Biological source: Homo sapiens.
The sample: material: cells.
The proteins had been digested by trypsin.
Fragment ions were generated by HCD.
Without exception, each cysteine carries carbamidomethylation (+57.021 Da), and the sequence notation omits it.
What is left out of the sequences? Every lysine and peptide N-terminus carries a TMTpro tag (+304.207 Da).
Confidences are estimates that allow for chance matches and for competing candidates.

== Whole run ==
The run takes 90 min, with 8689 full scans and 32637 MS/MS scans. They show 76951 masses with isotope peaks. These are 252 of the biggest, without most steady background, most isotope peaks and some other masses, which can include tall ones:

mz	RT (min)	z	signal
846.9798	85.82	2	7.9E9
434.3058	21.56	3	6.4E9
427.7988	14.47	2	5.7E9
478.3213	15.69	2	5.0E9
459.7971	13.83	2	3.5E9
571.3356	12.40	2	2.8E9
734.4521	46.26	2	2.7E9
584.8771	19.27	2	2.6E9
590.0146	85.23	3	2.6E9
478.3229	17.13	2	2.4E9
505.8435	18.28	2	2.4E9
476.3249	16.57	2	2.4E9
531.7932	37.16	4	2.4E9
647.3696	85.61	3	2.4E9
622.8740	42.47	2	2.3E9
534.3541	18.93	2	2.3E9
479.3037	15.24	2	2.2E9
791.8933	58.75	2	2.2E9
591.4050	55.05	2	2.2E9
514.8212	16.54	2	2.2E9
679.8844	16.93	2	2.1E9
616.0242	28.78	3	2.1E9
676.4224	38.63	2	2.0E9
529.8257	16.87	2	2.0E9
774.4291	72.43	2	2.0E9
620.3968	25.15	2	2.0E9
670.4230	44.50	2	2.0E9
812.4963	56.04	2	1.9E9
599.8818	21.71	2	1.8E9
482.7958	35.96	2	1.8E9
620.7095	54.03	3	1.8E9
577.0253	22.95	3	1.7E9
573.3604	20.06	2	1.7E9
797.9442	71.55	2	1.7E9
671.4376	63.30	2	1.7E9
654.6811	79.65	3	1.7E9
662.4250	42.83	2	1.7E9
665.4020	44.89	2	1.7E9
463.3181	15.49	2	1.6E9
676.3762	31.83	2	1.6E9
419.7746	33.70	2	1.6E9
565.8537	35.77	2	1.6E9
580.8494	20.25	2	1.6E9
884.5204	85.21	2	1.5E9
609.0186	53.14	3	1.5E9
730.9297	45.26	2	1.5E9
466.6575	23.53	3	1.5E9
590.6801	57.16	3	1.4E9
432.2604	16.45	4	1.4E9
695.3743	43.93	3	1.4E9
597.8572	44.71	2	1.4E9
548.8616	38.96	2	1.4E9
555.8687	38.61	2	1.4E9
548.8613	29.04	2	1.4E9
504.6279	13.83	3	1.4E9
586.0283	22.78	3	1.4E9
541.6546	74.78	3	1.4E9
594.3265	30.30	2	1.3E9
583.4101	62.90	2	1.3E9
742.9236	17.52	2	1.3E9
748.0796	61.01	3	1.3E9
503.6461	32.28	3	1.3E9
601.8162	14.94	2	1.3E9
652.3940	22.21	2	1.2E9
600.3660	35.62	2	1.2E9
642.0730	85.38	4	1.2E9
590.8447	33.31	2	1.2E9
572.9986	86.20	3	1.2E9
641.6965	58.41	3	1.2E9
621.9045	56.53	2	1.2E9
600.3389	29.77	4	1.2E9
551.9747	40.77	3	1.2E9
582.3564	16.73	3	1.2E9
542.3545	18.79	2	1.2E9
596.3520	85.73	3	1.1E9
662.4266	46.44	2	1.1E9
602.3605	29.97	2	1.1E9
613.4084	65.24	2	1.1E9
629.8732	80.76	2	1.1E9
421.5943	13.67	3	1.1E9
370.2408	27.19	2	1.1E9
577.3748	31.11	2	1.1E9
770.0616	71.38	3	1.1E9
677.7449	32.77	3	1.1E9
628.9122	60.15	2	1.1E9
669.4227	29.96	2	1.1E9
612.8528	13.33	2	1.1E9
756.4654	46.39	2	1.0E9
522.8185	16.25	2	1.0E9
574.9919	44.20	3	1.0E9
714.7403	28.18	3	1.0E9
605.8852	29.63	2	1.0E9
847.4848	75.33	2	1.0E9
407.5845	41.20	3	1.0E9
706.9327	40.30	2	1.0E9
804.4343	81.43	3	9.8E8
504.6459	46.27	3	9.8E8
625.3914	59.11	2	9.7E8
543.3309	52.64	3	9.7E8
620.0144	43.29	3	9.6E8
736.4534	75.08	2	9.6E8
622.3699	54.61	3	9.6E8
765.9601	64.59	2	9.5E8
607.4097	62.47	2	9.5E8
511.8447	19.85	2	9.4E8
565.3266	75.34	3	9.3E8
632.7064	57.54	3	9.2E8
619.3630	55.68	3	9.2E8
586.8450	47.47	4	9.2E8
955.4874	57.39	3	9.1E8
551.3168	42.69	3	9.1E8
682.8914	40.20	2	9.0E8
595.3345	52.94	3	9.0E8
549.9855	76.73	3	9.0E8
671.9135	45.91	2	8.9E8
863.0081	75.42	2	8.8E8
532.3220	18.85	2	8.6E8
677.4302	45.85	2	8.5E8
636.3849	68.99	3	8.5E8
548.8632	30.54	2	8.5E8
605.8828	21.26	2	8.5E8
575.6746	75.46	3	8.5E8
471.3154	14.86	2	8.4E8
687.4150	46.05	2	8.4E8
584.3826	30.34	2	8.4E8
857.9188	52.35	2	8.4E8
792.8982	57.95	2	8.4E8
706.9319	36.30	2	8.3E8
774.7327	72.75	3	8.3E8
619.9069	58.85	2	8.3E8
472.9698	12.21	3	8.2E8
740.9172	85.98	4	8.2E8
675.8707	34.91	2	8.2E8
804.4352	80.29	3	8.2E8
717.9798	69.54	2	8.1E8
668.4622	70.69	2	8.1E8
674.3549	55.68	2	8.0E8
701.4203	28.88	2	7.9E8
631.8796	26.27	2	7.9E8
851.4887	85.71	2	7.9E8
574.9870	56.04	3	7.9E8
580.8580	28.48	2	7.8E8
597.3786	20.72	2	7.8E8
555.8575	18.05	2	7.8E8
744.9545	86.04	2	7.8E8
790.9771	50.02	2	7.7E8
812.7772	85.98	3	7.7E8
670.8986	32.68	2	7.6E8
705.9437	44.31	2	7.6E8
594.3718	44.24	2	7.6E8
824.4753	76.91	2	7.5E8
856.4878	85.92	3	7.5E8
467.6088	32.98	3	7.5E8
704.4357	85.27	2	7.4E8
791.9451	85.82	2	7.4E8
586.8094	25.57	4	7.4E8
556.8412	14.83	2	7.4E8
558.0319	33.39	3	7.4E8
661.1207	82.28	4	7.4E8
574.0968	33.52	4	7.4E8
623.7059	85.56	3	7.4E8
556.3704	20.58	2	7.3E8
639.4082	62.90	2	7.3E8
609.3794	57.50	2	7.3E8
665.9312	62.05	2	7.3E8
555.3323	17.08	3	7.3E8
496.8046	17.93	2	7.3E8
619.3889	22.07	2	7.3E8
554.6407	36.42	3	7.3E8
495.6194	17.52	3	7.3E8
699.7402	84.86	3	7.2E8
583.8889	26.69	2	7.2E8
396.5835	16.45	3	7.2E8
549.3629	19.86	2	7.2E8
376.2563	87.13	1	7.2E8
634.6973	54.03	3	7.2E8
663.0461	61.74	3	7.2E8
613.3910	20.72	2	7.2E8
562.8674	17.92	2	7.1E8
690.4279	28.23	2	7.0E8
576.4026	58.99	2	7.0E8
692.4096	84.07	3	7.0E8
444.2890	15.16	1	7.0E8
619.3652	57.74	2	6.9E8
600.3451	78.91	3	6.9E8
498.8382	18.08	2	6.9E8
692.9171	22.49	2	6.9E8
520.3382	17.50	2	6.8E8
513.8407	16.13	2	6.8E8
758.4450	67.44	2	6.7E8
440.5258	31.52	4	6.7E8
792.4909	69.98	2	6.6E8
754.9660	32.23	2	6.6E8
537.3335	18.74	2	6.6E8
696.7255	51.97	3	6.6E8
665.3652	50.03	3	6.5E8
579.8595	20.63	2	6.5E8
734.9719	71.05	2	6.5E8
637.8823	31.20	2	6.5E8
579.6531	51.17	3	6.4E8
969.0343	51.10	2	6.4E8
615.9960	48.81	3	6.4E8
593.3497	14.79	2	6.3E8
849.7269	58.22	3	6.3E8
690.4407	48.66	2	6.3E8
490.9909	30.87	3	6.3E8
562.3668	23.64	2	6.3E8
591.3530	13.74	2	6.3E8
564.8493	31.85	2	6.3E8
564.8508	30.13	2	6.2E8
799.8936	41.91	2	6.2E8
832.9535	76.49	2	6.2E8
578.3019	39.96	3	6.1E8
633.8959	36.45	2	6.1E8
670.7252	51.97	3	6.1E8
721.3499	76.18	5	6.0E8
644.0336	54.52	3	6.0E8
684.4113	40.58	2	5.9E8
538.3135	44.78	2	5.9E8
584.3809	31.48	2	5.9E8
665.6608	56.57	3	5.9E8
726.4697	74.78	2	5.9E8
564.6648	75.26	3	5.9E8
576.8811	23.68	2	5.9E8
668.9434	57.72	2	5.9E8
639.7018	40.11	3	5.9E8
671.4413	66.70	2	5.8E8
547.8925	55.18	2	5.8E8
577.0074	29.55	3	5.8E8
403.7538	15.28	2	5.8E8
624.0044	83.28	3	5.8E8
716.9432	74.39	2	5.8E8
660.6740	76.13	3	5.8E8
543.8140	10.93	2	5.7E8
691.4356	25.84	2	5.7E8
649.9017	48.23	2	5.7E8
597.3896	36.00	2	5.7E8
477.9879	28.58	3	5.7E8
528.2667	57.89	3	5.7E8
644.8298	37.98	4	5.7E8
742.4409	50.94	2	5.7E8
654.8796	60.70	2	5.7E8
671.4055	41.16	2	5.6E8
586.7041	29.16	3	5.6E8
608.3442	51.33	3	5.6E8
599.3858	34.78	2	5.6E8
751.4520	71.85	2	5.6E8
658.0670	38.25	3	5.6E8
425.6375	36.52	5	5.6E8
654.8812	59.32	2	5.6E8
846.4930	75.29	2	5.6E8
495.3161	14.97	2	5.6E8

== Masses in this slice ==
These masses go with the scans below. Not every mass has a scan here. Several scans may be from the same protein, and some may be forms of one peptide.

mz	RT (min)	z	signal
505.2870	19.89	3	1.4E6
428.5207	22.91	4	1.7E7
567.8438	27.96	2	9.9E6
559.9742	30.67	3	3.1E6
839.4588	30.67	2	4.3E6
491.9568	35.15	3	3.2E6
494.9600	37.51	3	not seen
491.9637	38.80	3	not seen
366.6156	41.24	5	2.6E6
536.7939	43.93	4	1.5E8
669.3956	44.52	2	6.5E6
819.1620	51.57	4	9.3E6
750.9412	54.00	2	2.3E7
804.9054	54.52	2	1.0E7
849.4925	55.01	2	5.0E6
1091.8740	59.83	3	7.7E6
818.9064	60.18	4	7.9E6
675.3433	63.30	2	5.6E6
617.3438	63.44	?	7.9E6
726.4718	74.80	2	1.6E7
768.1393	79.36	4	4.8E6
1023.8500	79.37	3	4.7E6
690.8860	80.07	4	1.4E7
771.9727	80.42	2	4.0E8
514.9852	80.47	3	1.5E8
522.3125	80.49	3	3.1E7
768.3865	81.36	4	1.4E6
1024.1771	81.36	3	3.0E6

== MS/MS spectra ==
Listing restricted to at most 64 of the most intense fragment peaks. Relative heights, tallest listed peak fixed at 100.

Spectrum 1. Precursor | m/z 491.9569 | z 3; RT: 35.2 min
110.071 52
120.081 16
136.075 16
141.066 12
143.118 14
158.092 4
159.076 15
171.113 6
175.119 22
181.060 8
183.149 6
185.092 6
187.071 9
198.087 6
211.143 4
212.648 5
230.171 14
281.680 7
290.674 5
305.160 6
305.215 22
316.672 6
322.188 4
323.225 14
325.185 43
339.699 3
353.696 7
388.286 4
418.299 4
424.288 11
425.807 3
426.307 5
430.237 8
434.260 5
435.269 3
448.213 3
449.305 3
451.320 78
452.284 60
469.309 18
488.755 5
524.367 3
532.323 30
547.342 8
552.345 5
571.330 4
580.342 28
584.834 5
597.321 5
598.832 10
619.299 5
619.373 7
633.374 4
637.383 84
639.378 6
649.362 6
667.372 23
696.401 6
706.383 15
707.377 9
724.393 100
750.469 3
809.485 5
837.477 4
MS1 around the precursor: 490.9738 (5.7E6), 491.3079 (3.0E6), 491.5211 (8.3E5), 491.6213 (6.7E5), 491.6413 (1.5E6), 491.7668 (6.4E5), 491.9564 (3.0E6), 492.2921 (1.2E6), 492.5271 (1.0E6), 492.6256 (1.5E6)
Sequence: FQSGIGEK
Match probability: 0.99
Also possible: n/a
Source protein: Peroxisomal carnitine O-octanoyltransferase (CROT, Q9UKG9)
Fragment matches: 120.081 -> Imm-F | 143.118 -> internal GI-CO | 159.076 -> internal GE-CO | 171.113 -> internal GI | 187.071 -> internal GE | 281.680 -> y2-H2O^2 | 305.215 -> tag ion | 424.288 -> a1 | 451.320 -> y1 | 452.284 -> b1 | 552.345 -> a2 | 580.342 -> b2 | 619.373 -> y3-H2O | 637.383 -> y3 | 639.378 -> a3 | 649.362 -> b3-H2O | 667.372 -> b3 | 696.401 -> a4 | 706.383 -> b4-H2O | 724.393 -> b4 | 750.469 -> y4 | 809.485 -> a5 | 837.477 -> b5

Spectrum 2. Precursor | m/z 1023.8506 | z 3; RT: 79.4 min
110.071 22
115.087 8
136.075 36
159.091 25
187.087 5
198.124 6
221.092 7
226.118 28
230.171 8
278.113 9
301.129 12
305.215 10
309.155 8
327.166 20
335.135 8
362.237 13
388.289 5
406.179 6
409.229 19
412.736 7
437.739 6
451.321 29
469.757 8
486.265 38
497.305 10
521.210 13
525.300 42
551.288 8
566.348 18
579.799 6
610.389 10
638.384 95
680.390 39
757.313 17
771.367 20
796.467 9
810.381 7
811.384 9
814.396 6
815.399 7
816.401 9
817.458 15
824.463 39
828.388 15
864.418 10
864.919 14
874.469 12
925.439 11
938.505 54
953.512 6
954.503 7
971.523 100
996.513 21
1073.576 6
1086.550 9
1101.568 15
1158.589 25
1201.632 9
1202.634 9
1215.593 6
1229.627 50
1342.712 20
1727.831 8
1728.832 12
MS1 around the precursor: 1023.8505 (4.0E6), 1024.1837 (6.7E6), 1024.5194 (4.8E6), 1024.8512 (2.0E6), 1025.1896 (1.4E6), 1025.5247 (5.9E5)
Sequence: GYIWNYGAIPQTWEDPGHNDK
Match probability: 0.99
Also possible: n/a
Source protein: Inorganic pyrophosphatase (PPA1, Q15181)
Fragment matches: 110.071 -> Imm-H | 136.075 -> Imm-Y | 159.091 -> Imm-W | 198.124 -> internal PQ-CO | 221.092 -> internal YG | 226.118 -> internal PQ | 278.113 -> internal NY | 301.129 -> internal WN | 305.215 -> tag ion | 309.155 -> internal PQT-H2O | 327.166 -> internal PQT | 335.135 -> internal NYG | 362.237 -> b1 | 409.229 -> y4^2 | 437.739 -> y5^2 | 451.321 -> y1 | 486.265 -> y6^2 | 497.305 -> a2 | 521.210 -> internal PGHND | 525.300 -> b2 | 566.348 -> y2 | 610.389 -> a3 | 638.384 -> b3 | 680.390 -> y3 | 757.313 -> internal PQTWED | 796.467 -> a4 | 824.463 -> b4 | 864.418 -> y12^2 | 864.919 -> y12^2 isotope | 874.469 -> y5 | 938.505 -> b5 | 953.512 -> y6-H2O | 954.503 -> y6-NH3 | 971.523 -> y6 | 1073.576 -> a6 | 1086.550 -> y7 | 1101.568 -> b6 | 1158.589 -> b7 | 1201.632 -> a8 | 1202.634 -> a8 isotope | 1215.593 -> y8 | 1229.627 -> b8 | 1342.712 -> b9 | 1727.831 -> y12 | 1728.832 -> y12 isotope

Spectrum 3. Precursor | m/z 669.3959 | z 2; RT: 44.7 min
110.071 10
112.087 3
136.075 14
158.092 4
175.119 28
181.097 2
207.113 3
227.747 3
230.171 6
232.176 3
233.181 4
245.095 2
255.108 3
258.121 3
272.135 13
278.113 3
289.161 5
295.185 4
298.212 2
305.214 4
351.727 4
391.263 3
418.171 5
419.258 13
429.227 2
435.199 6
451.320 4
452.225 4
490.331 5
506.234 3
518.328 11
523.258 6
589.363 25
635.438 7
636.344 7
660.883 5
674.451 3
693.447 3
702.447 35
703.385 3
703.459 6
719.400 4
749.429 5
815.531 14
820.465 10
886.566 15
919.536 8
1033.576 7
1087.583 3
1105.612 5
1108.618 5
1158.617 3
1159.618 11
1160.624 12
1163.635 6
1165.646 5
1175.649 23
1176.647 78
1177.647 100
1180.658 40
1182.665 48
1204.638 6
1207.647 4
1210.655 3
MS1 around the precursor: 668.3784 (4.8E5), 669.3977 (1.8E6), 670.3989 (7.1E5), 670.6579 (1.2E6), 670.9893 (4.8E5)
Sequence: NVALLAYNR
Match probability: 0.99
Also possible: n/a
Source protein: Prenylcysteine oxidase 1-like (PCYOX1L, Q8NBM8)
Fragment matches: 112.087 -> Imm-R-NH3 | 136.075 -> Imm-Y | 158.092 -> y1-NH3 | 175.119 -> y1 | 272.135 -> y2-NH3 | 289.161 -> y2 | 298.212 -> internal ALL | 305.214 -> tag ion | 391.263 -> a1 | 419.258 -> b1 | 435.199 -> y3-NH3 | 452.225 -> y3 | 490.331 -> a2 | 506.234 -> y4-NH3 | 518.328 -> b2 | 523.258 -> y4 | 589.363 -> b3 | 636.344 -> y5 | 660.883 -> parent-NH3^2 | 674.451 -> a4 | 702.447 -> b4 | 749.429 -> y6 | 815.531 -> b5 | 820.465 -> y7 | 886.566 -> b6 | 919.536 -> y8

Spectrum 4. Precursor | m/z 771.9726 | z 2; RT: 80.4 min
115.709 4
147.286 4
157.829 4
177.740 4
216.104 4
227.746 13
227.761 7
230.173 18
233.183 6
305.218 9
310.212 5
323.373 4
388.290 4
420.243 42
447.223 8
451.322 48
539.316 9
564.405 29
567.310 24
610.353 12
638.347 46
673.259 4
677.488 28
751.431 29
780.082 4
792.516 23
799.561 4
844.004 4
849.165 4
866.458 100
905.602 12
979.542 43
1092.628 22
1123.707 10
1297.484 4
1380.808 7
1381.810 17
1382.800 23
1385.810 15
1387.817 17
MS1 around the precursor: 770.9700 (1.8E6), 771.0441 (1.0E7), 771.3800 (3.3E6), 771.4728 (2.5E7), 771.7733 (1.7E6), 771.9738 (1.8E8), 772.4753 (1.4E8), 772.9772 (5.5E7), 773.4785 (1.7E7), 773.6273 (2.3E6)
Sequence: DFAIDIIK
Match probability: 0.99
Also possible: n/a
Source protein: Inorganic pyrophosphatase (PPA1, Q15181)
Fragment matches: 420.243 -> b1 | 447.223 -> internal FAID | 451.322 -> y1 | 539.316 -> a2 | 564.405 -> y2 | 567.310 -> b2 | 610.353 -> a3 | 638.347 -> b3 | 677.488 -> y3 | 751.431 -> b4 | 792.516 -> y4 | 866.458 -> b5 | 905.602 -> y5 | 979.542 -> b6 | 1092.628 -> b7 | 1123.707 -> y7

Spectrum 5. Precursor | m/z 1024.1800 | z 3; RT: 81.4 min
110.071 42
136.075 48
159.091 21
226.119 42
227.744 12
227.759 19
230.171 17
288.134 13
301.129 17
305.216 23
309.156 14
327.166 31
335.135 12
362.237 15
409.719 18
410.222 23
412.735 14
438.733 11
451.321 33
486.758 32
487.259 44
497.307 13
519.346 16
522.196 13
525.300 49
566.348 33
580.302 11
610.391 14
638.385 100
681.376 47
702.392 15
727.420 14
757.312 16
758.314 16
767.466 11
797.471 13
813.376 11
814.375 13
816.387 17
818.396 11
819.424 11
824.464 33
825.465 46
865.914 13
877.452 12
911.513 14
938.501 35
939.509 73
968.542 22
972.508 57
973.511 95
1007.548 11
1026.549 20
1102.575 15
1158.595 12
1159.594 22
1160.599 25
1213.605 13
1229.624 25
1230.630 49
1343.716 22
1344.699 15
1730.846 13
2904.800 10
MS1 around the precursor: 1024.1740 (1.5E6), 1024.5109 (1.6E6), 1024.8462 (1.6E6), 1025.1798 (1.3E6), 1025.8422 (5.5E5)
Against scan 2, the neutral mass is about 0.99 Da heavier. Recurring here: scan 2's b2, b3, b4, b5, b7, b8, y1 and y2. Shifted by that mass, divided by the ion's charge: that scan's y3 to 681.376, y4^2 to 409.719, y6 to 972.508, y6^2 to 486.758.
Sequence: GYIWNYGAIPQTWEDPGHN[Deamidated]DK
Match probability: 0.99
Also possible: n/a
Source protein: Inorganic pyrophosphatase (PPA1, Q15181)
Fragment matches: 110.071 -> Imm-H | 136.075 -> Imm-Y | 159.091 -> Imm-W | 226.119 -> internal PQ | 288.134 -> internal TW | 301.129 -> internal WN | 305.216 -> tag ion | 309.156 -> internal PQT-H2O | 327.166 -> internal PQT | 335.135 -> internal NYG | 362.237 -> b1 | 409.719 -> y4^2 | 451.321 -> y1 | 486.758 -> y6^2 | 497.307 -> a2 | 522.196 -> internal PGHN[Deamidated]D | 525.300 -> b2 | 566.348 -> y2 | 610.391 -> a3 | 638.385 -> b3 | 681.376 -> y3 | 757.312 -> internal PQTWED | 816.387 -> y11^2 | 824.464 -> b4 | 938.501 -> b5 | 972.508 -> y6 | 1158.595 -> b7 | 1229.624 -> b8

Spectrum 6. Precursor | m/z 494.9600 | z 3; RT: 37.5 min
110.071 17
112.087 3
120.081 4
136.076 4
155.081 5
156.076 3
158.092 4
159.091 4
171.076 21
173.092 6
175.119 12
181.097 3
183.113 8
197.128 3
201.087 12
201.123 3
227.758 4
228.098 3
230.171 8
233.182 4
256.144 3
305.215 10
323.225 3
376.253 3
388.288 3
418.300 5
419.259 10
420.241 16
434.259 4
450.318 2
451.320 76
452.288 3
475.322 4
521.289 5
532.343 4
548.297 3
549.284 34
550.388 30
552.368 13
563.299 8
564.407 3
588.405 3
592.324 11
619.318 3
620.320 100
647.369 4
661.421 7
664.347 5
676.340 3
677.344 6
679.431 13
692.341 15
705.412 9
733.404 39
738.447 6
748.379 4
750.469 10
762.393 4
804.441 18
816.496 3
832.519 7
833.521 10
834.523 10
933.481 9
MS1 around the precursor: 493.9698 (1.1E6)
Sequence: DEALAEVK
Match probability: 0.99
Also possible: n/a
Source protein: ATP-dependent DNA helicase DDX11 (DDX11, Q96FC9) (or a close relative)
Fragment matches: 173.092 -> internal EA-CO | 201.087 -> internal EA | 305.215 -> tag ion | 420.241 -> b1 | 451.320 -> y1 | 521.289 -> a2 | 549.284 -> b2 | 550.388 -> y2 | 592.324 -> a3 | 620.320 -> b3 | 661.421 -> y3-H2O | 679.431 -> y3 | 705.412 -> a4 | 733.404 -> b4 | 750.469 -> y4 | 804.441 -> b5 | 933.481 -> b6

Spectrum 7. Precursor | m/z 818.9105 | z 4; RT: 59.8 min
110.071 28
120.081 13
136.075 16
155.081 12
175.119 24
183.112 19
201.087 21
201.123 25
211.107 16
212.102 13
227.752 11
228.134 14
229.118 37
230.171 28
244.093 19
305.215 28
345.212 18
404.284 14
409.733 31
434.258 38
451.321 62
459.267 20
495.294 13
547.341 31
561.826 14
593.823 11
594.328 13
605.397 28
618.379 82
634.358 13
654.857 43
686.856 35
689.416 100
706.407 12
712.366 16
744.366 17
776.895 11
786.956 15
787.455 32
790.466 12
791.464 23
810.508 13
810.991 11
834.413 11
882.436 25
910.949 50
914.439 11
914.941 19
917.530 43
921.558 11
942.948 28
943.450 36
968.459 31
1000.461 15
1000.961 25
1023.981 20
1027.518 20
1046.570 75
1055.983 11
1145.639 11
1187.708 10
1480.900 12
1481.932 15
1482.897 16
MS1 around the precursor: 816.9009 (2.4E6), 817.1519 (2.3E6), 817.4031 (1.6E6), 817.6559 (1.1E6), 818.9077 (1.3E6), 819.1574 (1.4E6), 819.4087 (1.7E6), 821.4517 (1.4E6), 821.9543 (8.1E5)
Sequence: ELAAEVEVQDGPNEDGEMFM[Oxidation]RPGK
Match probability: 0.55
Also possible: ELAAEVEVQDGPNEDGEM[Oxidation]FMRPGK (0.40)
The site of the modification is ambiguous.
Source protein: Cytochrome c1, heme protein, mitochondrial (CYC1, P08574)
Fragment matches (top candidate): 120.081 -> Imm-F | 305.215 -> tag ion | 434.258 -> b1 | 451.321 -> y1 | 547.341 -> b2 | 561.826 -> y7-CH4SO^2 | 593.823 -> y7^2 | 594.328 -> y7^2 isotope | 605.397 -> y3 | 618.379 -> b3 | 654.857 -> y9-CH4SO^2 | 686.856 -> y9^2 | 689.416 -> b4 | 712.366 -> y10-CH4SO^2 | 744.366 -> y10^2 | 882.436 -> y13-CH4SO^2 | 910.949 -> y14-CH4SO^2 | 914.439 -> y13^2 | 914.941 -> y13^2 isotope | 917.530 -> b6 | 942.948 -> y14^2 | 943.450 -> y14^2 isotope | 968.459 -> y15-CH4SO^2 | 1000.461 -> y15^2 | 1000.961 -> y15^2 isotope | 1046.570 -> b7 | 1055.983 -> y16-NH3^2 | 1145.639 -> b8

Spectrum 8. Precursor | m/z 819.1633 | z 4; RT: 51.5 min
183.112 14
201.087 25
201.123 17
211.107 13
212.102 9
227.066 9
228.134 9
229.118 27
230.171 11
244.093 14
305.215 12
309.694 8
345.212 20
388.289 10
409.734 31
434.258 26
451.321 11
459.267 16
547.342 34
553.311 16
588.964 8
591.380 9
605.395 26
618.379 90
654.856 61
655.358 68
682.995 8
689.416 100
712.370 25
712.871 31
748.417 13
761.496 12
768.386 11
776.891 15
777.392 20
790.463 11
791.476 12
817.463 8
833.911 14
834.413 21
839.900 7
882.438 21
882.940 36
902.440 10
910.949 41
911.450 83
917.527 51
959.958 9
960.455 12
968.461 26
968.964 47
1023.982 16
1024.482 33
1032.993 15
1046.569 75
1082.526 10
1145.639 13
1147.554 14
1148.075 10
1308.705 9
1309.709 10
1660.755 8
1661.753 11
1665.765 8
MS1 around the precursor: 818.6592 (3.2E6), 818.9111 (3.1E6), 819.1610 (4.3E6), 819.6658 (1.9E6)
Sequence: ELAAEVEVQDGPNEDGEM[Oxidation]FMRPGK as its M+1 isotope
Match probability: 0.45
Also possible: ELAAEVEVQDGPNEDGEMFM[Oxidation]RPGK as its M+1 isotope (0.40)
The site of the modification is ambiguous.
Source protein: Cytochrome c1, heme protein, mitochondrial (CYC1, P08574)
Fragment matches (top candidate): 305.215 -> tag ion | 434.258 -> b1 | 451.321 -> y1 | 547.342 -> b2 | 605.395 -> y3 | 618.379 -> b3 | 689.416 -> b4 | 761.496 -> y4 | 917.527 -> b6 | 1046.569 -> b7 | 1145.639 -> b8 | 1308.705 -> y9-CH4SO | 1309.709 -> y9-CH4SO isotope

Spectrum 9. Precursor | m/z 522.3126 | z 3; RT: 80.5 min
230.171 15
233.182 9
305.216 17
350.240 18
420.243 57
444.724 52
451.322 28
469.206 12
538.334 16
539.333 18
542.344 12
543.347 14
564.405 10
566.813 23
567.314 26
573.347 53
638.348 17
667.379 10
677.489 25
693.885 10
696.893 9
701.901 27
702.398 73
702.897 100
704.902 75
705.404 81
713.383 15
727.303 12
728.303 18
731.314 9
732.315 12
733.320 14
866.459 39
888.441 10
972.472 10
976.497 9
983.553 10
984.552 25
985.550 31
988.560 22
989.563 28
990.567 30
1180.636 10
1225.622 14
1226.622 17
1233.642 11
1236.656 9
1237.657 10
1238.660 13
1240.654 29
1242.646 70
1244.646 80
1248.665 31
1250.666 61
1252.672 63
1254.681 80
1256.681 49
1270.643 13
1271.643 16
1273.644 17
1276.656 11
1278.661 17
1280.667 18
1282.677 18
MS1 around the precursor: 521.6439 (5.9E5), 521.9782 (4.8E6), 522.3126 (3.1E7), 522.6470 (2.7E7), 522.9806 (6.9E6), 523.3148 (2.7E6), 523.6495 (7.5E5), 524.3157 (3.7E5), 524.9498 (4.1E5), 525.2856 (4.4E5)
Sequence: DFAIDIIK, carrying a sodium ion in place of a proton (+21.982 Da) at an undetermined site
Match probability: 0.40
Also possible: n/a
Source protein: Inorganic pyrophosphatase (PPA1, Q15181), if the peptide is right
Fragment matches: 305.216 -> tag ion | 420.243 -> b1 | 451.322 -> y1 | 564.405 -> y2 | 567.314 -> b2 | 573.347 -> y7^2 | 638.348 -> b3 | 677.489 -> y3 | 888.441 -> b5

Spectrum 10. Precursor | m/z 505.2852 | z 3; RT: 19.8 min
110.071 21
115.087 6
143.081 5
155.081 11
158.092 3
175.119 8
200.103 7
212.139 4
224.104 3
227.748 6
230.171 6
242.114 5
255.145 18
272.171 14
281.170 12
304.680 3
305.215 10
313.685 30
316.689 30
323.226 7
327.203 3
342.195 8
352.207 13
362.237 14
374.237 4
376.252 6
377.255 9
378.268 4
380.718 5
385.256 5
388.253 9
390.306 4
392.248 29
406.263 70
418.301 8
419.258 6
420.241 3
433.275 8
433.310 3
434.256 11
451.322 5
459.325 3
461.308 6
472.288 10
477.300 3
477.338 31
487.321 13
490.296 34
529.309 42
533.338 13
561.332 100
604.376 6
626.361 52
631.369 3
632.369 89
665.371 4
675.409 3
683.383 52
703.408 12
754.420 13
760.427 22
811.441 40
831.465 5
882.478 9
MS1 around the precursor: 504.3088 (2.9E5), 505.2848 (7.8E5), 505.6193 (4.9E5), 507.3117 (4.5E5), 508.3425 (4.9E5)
Sequence: GAGAAAGAGPGSLPR
Match probability: 0.99
Also possible: n/a
Source protein: Nephrocystin-3 (NPHP3, Q7Z494)
Fragment matches: 115.087 -> internal AA-CO | 143.081 -> internal AA | 155.081 -> internal GP | 158.092 -> y1-NH3 | 175.119 -> y1 | 200.103 -> internal AGA | 224.104 -> internal PGS-H2O | 242.114 -> internal PGS | 255.145 -> y2-NH3 | 272.171 -> y2 | 304.680 -> y6-H2O^2 | 305.215 -> tag ion | 313.685 -> y6^2 | 342.195 -> y7^2 | 362.237 -> b1 | 385.256 -> y3 | 433.275 -> b2 | 472.288 -> y4 | 490.296 -> b3 | 529.309 -> y5 | 533.338 -> a4 | 561.332 -> b4 | 604.376 -> a5 | 626.361 -> y6 | 632.369 -> b5 | 665.371 -> y7-H2O | 675.409 -> a6 | 683.383 -> y7 | 703.408 -> b6 | 754.420 -> y8 | 760.427 -> b7 | 811.441 -> y9 | 831.465 -> b8 | 882.478 -> y10

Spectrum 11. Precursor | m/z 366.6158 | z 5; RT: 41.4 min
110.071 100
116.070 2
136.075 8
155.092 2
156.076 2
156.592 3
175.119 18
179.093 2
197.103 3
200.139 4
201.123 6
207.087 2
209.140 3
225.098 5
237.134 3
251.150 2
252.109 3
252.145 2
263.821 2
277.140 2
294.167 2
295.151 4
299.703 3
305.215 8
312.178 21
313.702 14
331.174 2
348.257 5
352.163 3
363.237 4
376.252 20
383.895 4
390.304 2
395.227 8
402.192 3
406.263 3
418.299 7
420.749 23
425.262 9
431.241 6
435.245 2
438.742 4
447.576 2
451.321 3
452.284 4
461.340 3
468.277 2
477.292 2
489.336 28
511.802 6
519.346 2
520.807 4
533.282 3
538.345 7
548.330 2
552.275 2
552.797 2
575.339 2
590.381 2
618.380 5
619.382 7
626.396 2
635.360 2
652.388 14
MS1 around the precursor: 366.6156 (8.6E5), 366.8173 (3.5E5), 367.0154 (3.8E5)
Sequence: ALHVDLSHNLIHR
Match probability: 0.99
Also possible: n/a
Source protein: Tsukushi (TSKU, Q8WUA8)
Fragment matches: 110.071 -> Imm-H | 156.592 -> y2^2 | 175.119 -> y1 | 197.103 -> internal SH-CO | 201.123 -> internal LS | 207.087 -> internal SH-H2O | 209.140 -> internal HV-CO | 225.098 -> internal SH | 237.134 -> internal HV | 251.150 -> internal LH | 252.109 -> internal HN | 263.821 -> y6^3 | 294.167 -> y2-H2O | 295.151 -> y2-NH3 | 305.215 -> tag ion | 312.178 -> y2 | 313.702 -> b3^2 | 348.257 -> a1 | 352.163 -> internal HVD | 363.237 -> b4^2 | 376.252 -> b1 | 395.227 -> y6^2 | 420.749 -> b5^2 | 425.262 -> y3 | 431.241 -> b9^3 | 438.742 -> y7^2 | 447.576 -> y11^3 | 461.340 -> a2 | 477.292 -> b6^2 | 489.336 -> b2 | 511.802 -> b7-H2O^2 | 520.807 -> b7^2 | 538.345 -> y4 | 552.797 -> y9^2 | 626.396 -> b3 | 635.360 -> y5-NH3 | 652.388 -> y5

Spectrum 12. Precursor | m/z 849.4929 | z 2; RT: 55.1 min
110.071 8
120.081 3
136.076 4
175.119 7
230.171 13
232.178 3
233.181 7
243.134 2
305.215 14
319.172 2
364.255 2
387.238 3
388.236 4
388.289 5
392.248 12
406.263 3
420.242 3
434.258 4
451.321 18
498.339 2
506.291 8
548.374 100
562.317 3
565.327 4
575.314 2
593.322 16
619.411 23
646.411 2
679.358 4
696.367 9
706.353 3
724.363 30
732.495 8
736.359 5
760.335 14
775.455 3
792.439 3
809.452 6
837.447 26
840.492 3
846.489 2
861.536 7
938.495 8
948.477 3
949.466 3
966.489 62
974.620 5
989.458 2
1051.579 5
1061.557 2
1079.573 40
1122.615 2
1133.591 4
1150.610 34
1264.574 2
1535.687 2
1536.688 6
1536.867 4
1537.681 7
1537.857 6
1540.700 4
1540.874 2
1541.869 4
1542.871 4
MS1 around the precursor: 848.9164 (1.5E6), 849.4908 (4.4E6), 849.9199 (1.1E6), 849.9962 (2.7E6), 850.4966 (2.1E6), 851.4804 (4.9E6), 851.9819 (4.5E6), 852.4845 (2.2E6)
Sequence: SNSMLELAPK
Match probability: 0.99
Also possible: n/a
Source protein: Cingulin (CGN, Q9P2M7)
Fragment matches: 243.134 -> internal LE | 305.215 -> tag ion | 364.255 -> a1 | 392.248 -> b1 | 451.321 -> y1 | 506.291 -> b2 | 548.374 -> y2 | 565.327 -> a3 | 575.314 -> b3-H2O | 593.322 -> b3 | 619.411 -> y3 | 696.367 -> a4 | 706.353 -> b4-H2O | 724.363 -> b4 | 732.495 -> y4 | 809.452 -> a5 | 837.447 -> b5 | 840.492 -> parent-H2O^2 | 861.536 -> y5 | 938.495 -> a6 | 948.477 -> b6-H2O | 949.466 -> b6-NH3 | 966.489 -> b6 | 974.620 -> y6 | 1051.579 -> a7 | 1061.557 -> b7-H2O | 1079.573 -> b7 | 1122.615 -> a8 | 1133.591 -> b8-NH3 | 1150.610 -> b8

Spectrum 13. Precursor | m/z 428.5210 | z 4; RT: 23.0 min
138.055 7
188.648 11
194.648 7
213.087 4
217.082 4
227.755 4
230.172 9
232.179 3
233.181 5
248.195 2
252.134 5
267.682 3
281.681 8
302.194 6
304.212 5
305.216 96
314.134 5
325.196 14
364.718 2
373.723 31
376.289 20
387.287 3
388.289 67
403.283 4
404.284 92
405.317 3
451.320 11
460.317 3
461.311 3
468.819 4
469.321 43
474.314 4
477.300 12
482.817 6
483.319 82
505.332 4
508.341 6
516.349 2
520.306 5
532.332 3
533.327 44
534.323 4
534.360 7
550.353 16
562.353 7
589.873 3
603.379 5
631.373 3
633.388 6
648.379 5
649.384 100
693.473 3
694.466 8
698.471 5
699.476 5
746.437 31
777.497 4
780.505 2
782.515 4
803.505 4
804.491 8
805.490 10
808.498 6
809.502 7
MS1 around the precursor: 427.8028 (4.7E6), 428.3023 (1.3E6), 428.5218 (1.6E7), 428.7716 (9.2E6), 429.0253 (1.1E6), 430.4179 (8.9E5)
Sequence: VEKPDT[Dehydrated]K
Match probability: 0.90
Also possible: n/a
Source protein: Large ribosomal subunit protein eL6 (RPL6, Q02878)
Fragment matches: 213.087 -> internal PD | 267.682 -> y2^2 | 305.216 -> tag ion | 325.196 -> y3^2 | 364.718 -> y4-H2O^2 | 373.723 -> y4^2 | 376.289 -> a1 | 404.284 -> b1 | 451.320 -> y1 | 474.314 -> b3-H2O^2 | 483.319 -> b3^2 | 505.332 -> a2 | 516.349 -> y2-H2O | 533.327 -> b2 | 534.360 -> y2 | 562.353 -> internal EK | 589.873 -> y5^2 | 631.373 -> y3-H2O | 649.384 -> y3 | 746.437 -> y4

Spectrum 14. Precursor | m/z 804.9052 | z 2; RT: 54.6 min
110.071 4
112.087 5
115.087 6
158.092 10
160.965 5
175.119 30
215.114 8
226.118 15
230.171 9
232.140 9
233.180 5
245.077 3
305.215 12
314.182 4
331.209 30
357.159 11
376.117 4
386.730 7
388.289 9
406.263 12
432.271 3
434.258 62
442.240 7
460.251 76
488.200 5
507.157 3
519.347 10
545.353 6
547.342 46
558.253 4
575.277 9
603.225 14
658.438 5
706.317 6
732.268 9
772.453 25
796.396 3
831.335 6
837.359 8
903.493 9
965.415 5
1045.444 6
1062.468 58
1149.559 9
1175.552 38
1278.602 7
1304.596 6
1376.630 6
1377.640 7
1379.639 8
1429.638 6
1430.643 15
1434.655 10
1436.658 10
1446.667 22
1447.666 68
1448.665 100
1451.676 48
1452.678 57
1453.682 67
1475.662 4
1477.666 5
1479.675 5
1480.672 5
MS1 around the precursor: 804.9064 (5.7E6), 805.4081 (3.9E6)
Sequence: ELPQMMDEVGR
Match probability: 0.99
Also possible: n/a
Source protein: ATP-dependent DNA helicase DDX11 (DDX11, Q96FC9)
Fragment matches: 112.087 -> Imm-R-NH3 | 158.092 -> y1-NH3 | 175.119 -> y1 | 215.114 -> y2-NH3 | 226.118 -> internal PQ | 232.140 -> y2 | 245.077 -> internal DE | 305.215 -> tag ion | 314.182 -> y3-NH3 | 331.209 -> y3 | 357.159 -> internal PQM | 376.117 -> internal MDE | 406.263 -> a1 | 434.258 -> b1 | 442.240 -> y4-H2O | 460.251 -> y4 | 488.200 -> internal PQMM | 507.157 -> internal MMDE | 519.347 -> a2 | 547.342 -> b2 | 558.253 -> y5-NH3 | 575.277 -> y5 | 603.225 -> internal PQMMD | 706.317 -> y6 | 732.268 -> internal PQMMDE | 772.453 -> b4 | 796.396 -> parent-NH3^2 | 837.359 -> y7 | 903.493 -> b5 | 965.415 -> y8 | 1045.444 -> y9-NH3 | 1062.468 -> y9 | 1149.559 -> b7 | 1175.552 -> y10 | 1278.602 -> b8

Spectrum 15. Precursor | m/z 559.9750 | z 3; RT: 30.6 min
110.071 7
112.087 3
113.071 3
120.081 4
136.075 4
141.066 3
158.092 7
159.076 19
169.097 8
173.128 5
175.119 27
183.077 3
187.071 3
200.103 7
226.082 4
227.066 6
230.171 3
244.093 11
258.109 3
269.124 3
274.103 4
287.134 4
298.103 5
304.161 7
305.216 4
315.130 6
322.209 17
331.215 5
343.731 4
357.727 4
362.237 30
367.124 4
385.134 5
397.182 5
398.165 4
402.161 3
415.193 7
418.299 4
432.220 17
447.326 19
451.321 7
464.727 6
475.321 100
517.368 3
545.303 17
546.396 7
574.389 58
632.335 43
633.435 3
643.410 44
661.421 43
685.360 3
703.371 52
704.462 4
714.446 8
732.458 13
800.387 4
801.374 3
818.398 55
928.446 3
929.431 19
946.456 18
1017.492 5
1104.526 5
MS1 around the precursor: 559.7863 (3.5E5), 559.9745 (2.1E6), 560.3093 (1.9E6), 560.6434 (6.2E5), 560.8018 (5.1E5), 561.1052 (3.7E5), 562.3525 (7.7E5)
Sequence: GIVSAQDASLQER
Match probability: 0.99
Also possible: n/a
Source protein: Centriolar coiled-coil protein of 110 kDa (CCP110, O43303)
Fragment matches: 112.087 -> Imm-R-NH3 | 141.066 -> internal SA-H2O | 158.092 -> y1-NH3 | 159.076 -> internal SA | 175.119 -> y1 | 187.071 -> internal DA | 200.103 -> internal AQ | 244.093 -> internal QD | 258.109 -> internal QE | 274.103 -> internal DAS | 287.134 -> y2-NH3 | 304.161 -> y2 | 305.216 -> tag ion | 315.130 -> internal AQD | 362.237 -> b1 | 402.161 -> internal SAQD | 415.193 -> y3-NH3 | 432.220 -> y3 | 447.326 -> a2 | 464.727 -> y8-H2O^2 | 475.321 -> b2 | 545.303 -> y4 | 546.396 -> a3 | 574.389 -> b3 | 632.335 -> y5 | 643.410 -> b4-H2O | 661.421 -> b4 | 685.360 -> y6-H2O | 703.371 -> y6 | 704.462 -> a5 | 714.446 -> b5-H2O | 732.458 -> b5 | 800.387 -> y7-H2O | 801.374 -> y7-NH3 | 818.398 -> y7 | 928.446 -> y8-H2O | 929.431 -> y8-NH3 | 946.456 -> y8 | 1017.492 -> y9 | 1104.526 -> y10

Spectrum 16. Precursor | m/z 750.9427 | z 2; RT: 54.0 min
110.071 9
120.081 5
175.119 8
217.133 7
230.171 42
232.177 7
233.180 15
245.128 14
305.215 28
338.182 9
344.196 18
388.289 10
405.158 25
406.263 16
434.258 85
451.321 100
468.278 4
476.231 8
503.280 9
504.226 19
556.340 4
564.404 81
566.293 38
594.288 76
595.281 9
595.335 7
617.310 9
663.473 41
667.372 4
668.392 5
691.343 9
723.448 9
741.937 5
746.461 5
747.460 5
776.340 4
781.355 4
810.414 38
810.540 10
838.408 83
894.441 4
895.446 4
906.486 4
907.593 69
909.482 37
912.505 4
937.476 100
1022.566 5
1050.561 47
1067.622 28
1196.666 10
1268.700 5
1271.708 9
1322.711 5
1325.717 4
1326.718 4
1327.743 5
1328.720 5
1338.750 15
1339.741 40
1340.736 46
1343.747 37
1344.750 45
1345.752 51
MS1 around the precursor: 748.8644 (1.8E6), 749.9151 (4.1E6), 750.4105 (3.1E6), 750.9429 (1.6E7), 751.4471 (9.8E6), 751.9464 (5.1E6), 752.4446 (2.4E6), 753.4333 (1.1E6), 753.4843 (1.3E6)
Sequence: ECPFVIK
Match probability: 0.99
Also possible: n/a
Source protein: E3 ubiquitin-protein ligase HUWE1 (HUWE1, Q7Z6Z7)
Fragment matches: 120.081 -> Imm-F | 217.133 -> internal PF-CO | 245.128 -> internal PF | 305.215 -> tag ion | 344.196 -> internal PFV | 405.158 -> internal CPF | 406.263 -> a1 | 434.258 -> b1 | 451.321 -> y1 | 504.226 -> internal CPFV | 564.404 -> y2 | 566.293 -> a2 | 594.288 -> b2 | 663.473 -> y3 | 691.343 -> b3 | 741.937 -> parent-H2O^2 | 810.414 -> a4 | 810.540 -> y4 | 838.408 -> b4 | 907.593 -> y5 | 909.482 -> a5 | 937.476 -> b5 | 1022.566 -> a6 | 1050.561 -> b6 | 1067.622 -> y6

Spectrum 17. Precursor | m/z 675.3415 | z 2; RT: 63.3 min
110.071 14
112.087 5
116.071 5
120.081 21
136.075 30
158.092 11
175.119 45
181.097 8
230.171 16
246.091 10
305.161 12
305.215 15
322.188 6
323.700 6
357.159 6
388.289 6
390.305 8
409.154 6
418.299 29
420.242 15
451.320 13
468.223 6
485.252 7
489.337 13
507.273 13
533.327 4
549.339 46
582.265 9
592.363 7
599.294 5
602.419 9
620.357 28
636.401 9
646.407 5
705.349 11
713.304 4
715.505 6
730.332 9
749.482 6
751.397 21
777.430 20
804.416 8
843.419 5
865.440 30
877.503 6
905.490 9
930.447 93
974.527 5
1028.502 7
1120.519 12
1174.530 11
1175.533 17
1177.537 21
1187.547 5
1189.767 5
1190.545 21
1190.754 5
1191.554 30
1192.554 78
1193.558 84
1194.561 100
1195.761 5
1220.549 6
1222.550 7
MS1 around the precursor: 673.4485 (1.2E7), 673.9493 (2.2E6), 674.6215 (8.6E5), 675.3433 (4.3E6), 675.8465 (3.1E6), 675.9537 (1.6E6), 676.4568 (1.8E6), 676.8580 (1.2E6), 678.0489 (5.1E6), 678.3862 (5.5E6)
Sequence: DSIMNYFR
Match probability: 0.90
Also possible: n/a
Source protein: Peroxisomal carnitine O-octanoyltransferase (CROT, Q9UKG9)
Fragment matches: 112.087 -> Imm-R-NH3 | 120.081 -> Imm-F | 136.075 -> Imm-Y | 158.092 -> y1-NH3 | 175.119 -> y1 | 305.161 -> y2-NH3 | 305.215 -> tag ion | 322.188 -> y2 | 357.159 -> y5-NH3^2 | 409.154 -> internal MNY | 420.242 -> b1 | 468.223 -> y3-NH3 | 485.252 -> y3 | 507.273 -> b2 | 582.265 -> y4-NH3 | 592.363 -> a3 | 599.294 -> y4 | 620.357 -> b3 | 713.304 -> y5-NH3 | 730.332 -> y5 | 751.397 -> b4 | 843.419 -> y6 | 865.440 -> b5 | 930.447 -> y7 | 1028.502 -> b6

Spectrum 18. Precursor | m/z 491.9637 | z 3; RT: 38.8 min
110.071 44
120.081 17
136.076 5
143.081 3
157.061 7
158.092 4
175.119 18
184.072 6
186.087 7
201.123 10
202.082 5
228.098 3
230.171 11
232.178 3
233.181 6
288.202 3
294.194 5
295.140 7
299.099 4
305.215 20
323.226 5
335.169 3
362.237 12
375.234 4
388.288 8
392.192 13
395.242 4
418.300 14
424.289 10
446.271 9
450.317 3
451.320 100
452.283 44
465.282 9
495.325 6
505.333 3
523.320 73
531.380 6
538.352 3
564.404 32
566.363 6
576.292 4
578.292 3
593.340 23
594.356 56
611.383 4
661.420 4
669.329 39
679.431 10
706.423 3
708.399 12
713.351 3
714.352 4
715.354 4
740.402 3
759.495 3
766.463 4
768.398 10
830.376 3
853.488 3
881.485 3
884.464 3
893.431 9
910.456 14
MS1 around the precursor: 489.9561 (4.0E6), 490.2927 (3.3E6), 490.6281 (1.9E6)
Sequence: none found

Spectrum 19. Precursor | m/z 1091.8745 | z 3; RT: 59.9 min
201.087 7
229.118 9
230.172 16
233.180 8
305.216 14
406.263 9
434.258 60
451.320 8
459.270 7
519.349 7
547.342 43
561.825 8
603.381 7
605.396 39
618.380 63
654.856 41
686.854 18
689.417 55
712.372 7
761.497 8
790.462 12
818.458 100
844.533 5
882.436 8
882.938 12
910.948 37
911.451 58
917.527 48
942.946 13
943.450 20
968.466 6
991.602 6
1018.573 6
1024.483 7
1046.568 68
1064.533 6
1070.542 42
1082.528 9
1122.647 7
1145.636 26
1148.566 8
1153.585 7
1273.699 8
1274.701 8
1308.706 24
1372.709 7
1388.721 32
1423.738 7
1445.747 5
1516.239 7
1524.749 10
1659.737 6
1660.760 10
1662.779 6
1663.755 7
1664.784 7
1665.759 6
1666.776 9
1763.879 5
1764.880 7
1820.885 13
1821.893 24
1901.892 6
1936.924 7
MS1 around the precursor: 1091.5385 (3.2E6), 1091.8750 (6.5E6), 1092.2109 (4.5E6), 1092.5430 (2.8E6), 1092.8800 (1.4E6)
Sequence: ELAAEVEVQDGPNEDGEM[Oxidation]FMRPGK as its M+1 isotope
Match probability: 0.85
Also possible: n/a
Source protein: Cytochrome c1, heme protein, mitochondrial (CYC1, P08574)
Fragment matches: 201.087 -> internal AE | 229.118 -> internal EV | 305.216 -> tag ion | 406.263 -> a1 | 434.258 -> b1 | 451.320 -> y1 | 519.349 -> a2 | 547.342 -> b2 | 605.396 -> y3 | 618.380 -> b3 | 654.856 -> y9-CH4SO^2 | 686.854 -> y9^2 | 689.417 -> b4 | 761.497 -> y4 | 790.462 -> a5 | 818.458 -> b5 | 910.948 -> y14-CH4SO^2 | 911.451 -> y14-CH4SO^2 isotope | 917.527 -> b6 | 942.946 -> y14^2 | 943.450 -> y14^2 isotope | 1018.573 -> a7 | 1046.568 -> b7 | 1122.647 -> y7-CH4SO | 1145.636 -> b8 | 1273.699 -> b9 | 1274.701 -> b9 isotope | 1308.706 -> y9-CH4SO | 1372.709 -> y9 | 1388.721 -> b10 | 1423.738 -> y10-CH4SO | 1445.747 -> b11 | 1763.879 -> y13-CH4SO | 1764.880 -> y13-CH4SO isotope | 1820.885 -> y14-CH4SO | 1821.893 -> y14-CH4SO isotope

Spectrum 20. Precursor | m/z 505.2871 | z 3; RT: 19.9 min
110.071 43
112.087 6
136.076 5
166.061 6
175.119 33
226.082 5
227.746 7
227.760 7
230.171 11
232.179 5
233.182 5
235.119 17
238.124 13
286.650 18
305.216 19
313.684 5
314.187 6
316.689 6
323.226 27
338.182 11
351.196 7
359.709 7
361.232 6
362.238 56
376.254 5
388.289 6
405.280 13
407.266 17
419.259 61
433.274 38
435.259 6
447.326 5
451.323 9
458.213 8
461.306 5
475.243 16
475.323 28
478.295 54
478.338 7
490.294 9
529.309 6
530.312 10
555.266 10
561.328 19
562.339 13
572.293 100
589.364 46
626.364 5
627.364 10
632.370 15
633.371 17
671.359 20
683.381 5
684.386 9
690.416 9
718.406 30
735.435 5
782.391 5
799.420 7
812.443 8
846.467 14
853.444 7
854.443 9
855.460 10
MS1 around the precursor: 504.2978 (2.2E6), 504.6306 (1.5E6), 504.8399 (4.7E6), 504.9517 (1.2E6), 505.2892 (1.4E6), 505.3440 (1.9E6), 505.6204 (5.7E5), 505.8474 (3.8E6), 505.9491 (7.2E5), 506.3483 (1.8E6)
Same precursor as scan 10 and at about the same time. Shared peaks include scan 10's b3, b4, b5, y1, y5, y6, y6^2 and y7.
Sequence: GAGAAAGAGPGSLPR
Match probability: 0.99
Also possible: n/a
Source protein: Nephrocystin-3 (NPHP3, Q7Z494)
Fragment matches: 112.087 -> Imm-R-NH3 | 175.119 -> y1 | 305.216 -> tag ion | 313.684 -> y6^2 | 362.238 -> b1 | 405.280 -> a2 | 433.274 -> b2 | 490.294 -> b3 | 529.309 -> y5 | 561.328 -> b4 | 626.364 -> y6 | 632.370 -> b5 | 683.381 -> y7

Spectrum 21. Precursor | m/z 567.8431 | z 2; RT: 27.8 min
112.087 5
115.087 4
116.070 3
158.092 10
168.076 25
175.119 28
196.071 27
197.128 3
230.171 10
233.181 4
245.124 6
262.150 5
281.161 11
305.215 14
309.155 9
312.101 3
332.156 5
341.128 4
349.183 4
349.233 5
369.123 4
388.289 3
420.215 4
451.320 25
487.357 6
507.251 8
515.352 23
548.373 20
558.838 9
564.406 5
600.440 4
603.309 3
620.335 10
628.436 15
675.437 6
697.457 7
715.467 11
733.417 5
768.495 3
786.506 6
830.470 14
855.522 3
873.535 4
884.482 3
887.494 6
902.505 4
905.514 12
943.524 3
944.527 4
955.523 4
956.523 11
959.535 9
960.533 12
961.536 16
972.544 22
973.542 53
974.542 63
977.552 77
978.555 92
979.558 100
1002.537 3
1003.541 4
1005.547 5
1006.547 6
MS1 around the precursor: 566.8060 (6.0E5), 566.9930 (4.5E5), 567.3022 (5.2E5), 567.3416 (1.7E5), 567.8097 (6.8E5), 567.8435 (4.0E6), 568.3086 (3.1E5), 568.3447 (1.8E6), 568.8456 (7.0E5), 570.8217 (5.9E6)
Sequence: PLLSASSR
Match probability: 0.99
Also possible: n/a
Source protein: E3 ubiquitin-protein ligase HUWE1 (HUWE1, Q7Z6Z7)
Fragment matches: 112.087 -> Imm-R-NH3 | 158.092 -> y1-NH3 | 175.119 -> y1 | 245.124 -> y2-NH3 | 262.150 -> y2 | 305.215 -> tag ion | 332.156 -> y3-NH3 | 349.183 -> y3 | 420.215 -> y4 | 487.357 -> a2 | 507.251 -> y5 | 515.352 -> b2 | 558.838 -> parent-H2O^2 | 600.440 -> a3 | 603.309 -> y6-NH3 | 620.335 -> y6 | 628.436 -> b3 | 697.457 -> b4-H2O | 715.467 -> b4 | 733.417 -> y7 | 768.495 -> b5-H2O | 786.506 -> b5 | 855.522 -> b6-H2O | 873.535 -> b6

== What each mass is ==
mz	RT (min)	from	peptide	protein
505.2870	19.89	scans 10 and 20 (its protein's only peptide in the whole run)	GAGAAAGAGPGSLPR	NPHP3 (rests on one peptide)
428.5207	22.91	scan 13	VEKPDT[Dehydrated]K	RPL6
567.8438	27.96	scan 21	PLLSASSR	HUWE1
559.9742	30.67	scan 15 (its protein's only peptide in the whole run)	GIVSAQDASLQER	CCP110 (rests on one peptide)
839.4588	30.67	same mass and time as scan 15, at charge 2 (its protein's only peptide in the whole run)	GIVSAQDASLQER	CCP110 (rests on one peptide)
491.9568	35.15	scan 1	FQSGIGEK	CROT
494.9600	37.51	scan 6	DEALAEVK	DDX11 (or a close relative)
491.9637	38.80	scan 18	not assigned	-
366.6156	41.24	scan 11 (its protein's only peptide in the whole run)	ALHVDLSHNLIHR	TSKU (rests on one peptide)
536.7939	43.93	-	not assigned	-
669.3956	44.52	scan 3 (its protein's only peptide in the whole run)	NVALLAYNR	PCYOX1L (rests on one peptide)
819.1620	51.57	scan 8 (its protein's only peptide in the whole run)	ELAAEVEVQDGPNEDGEM[Oxidation]FMRPGK as its M+1 isotope (site uncertain)	CYC1 (rests on one peptide)
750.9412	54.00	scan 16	ECPFVIK	HUWE1
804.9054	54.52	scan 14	ELPQMMDEVGR	DDX11
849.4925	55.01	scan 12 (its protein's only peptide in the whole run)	SNSMLELAPK	CGN (rests on one peptide)
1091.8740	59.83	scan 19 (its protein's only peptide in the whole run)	ELAAEVEVQDGPNEDGEM[Oxidation]FMRPGK as its M+1 isotope	CYC1 (rests on one peptide)
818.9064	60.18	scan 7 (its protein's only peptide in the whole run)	ELAAEVEVQDGPNEDGEMFM[Oxidation]RPGK (site uncertain)	CYC1 (rests on one peptide)
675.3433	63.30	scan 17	DSIMNYFR	CROT
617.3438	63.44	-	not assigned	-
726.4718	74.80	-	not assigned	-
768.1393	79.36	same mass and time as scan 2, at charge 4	GYIWNYGAIPQTWEDPGHNDK	PPA1
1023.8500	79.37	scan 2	GYIWNYGAIPQTWEDPGHNDK	PPA1
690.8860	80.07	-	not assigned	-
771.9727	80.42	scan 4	DFAIDIIK	PPA1
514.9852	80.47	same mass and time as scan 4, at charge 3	DFAIDIIK	PPA1
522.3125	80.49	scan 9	DFAIDIIK plus a sodium ion in place of a proton (+21.982 Da), site not determined (only a guess)	PPA1, if the peptide is right
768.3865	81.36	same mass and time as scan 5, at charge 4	GYIWNYGAIPQTWEDPGHN[Deamidated]DK	PPA1
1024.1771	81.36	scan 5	GYIWNYGAIPQTWEDPGHN[Deamidated]DK	PPA1

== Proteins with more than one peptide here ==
- Scans 1 and 17: 2 peptides of Peroxisomal carnitine O-octanoyltransferase (CROT, Q9UKG9). These scans cover residues 58-65 and 174-181 of its 612 residues.
- Scans 2, 4 and 5: 2 peptides of Inorganic pyrophosphatase (PPA1, Q15181). These scans cover residues 89-109 and 214-221 of its 289 residues. Scan 9 may belong here too.
- Scans 6 and 14: 2 peptides of ATP-dependent DNA helicase DDX11 (DDX11, Q96FC9). These scans cover residues 328-335 and 680-690 of its 970 residues. 1 of the peptides could also come from a close relative.
- Scans 16 and 21: 2 peptides of E3 ubiquitin-protein ligase HUWE1 (HUWE1, Q7Z6Z7). These scans cover residues 470-476 and 1051-1058 of its 4374 residues.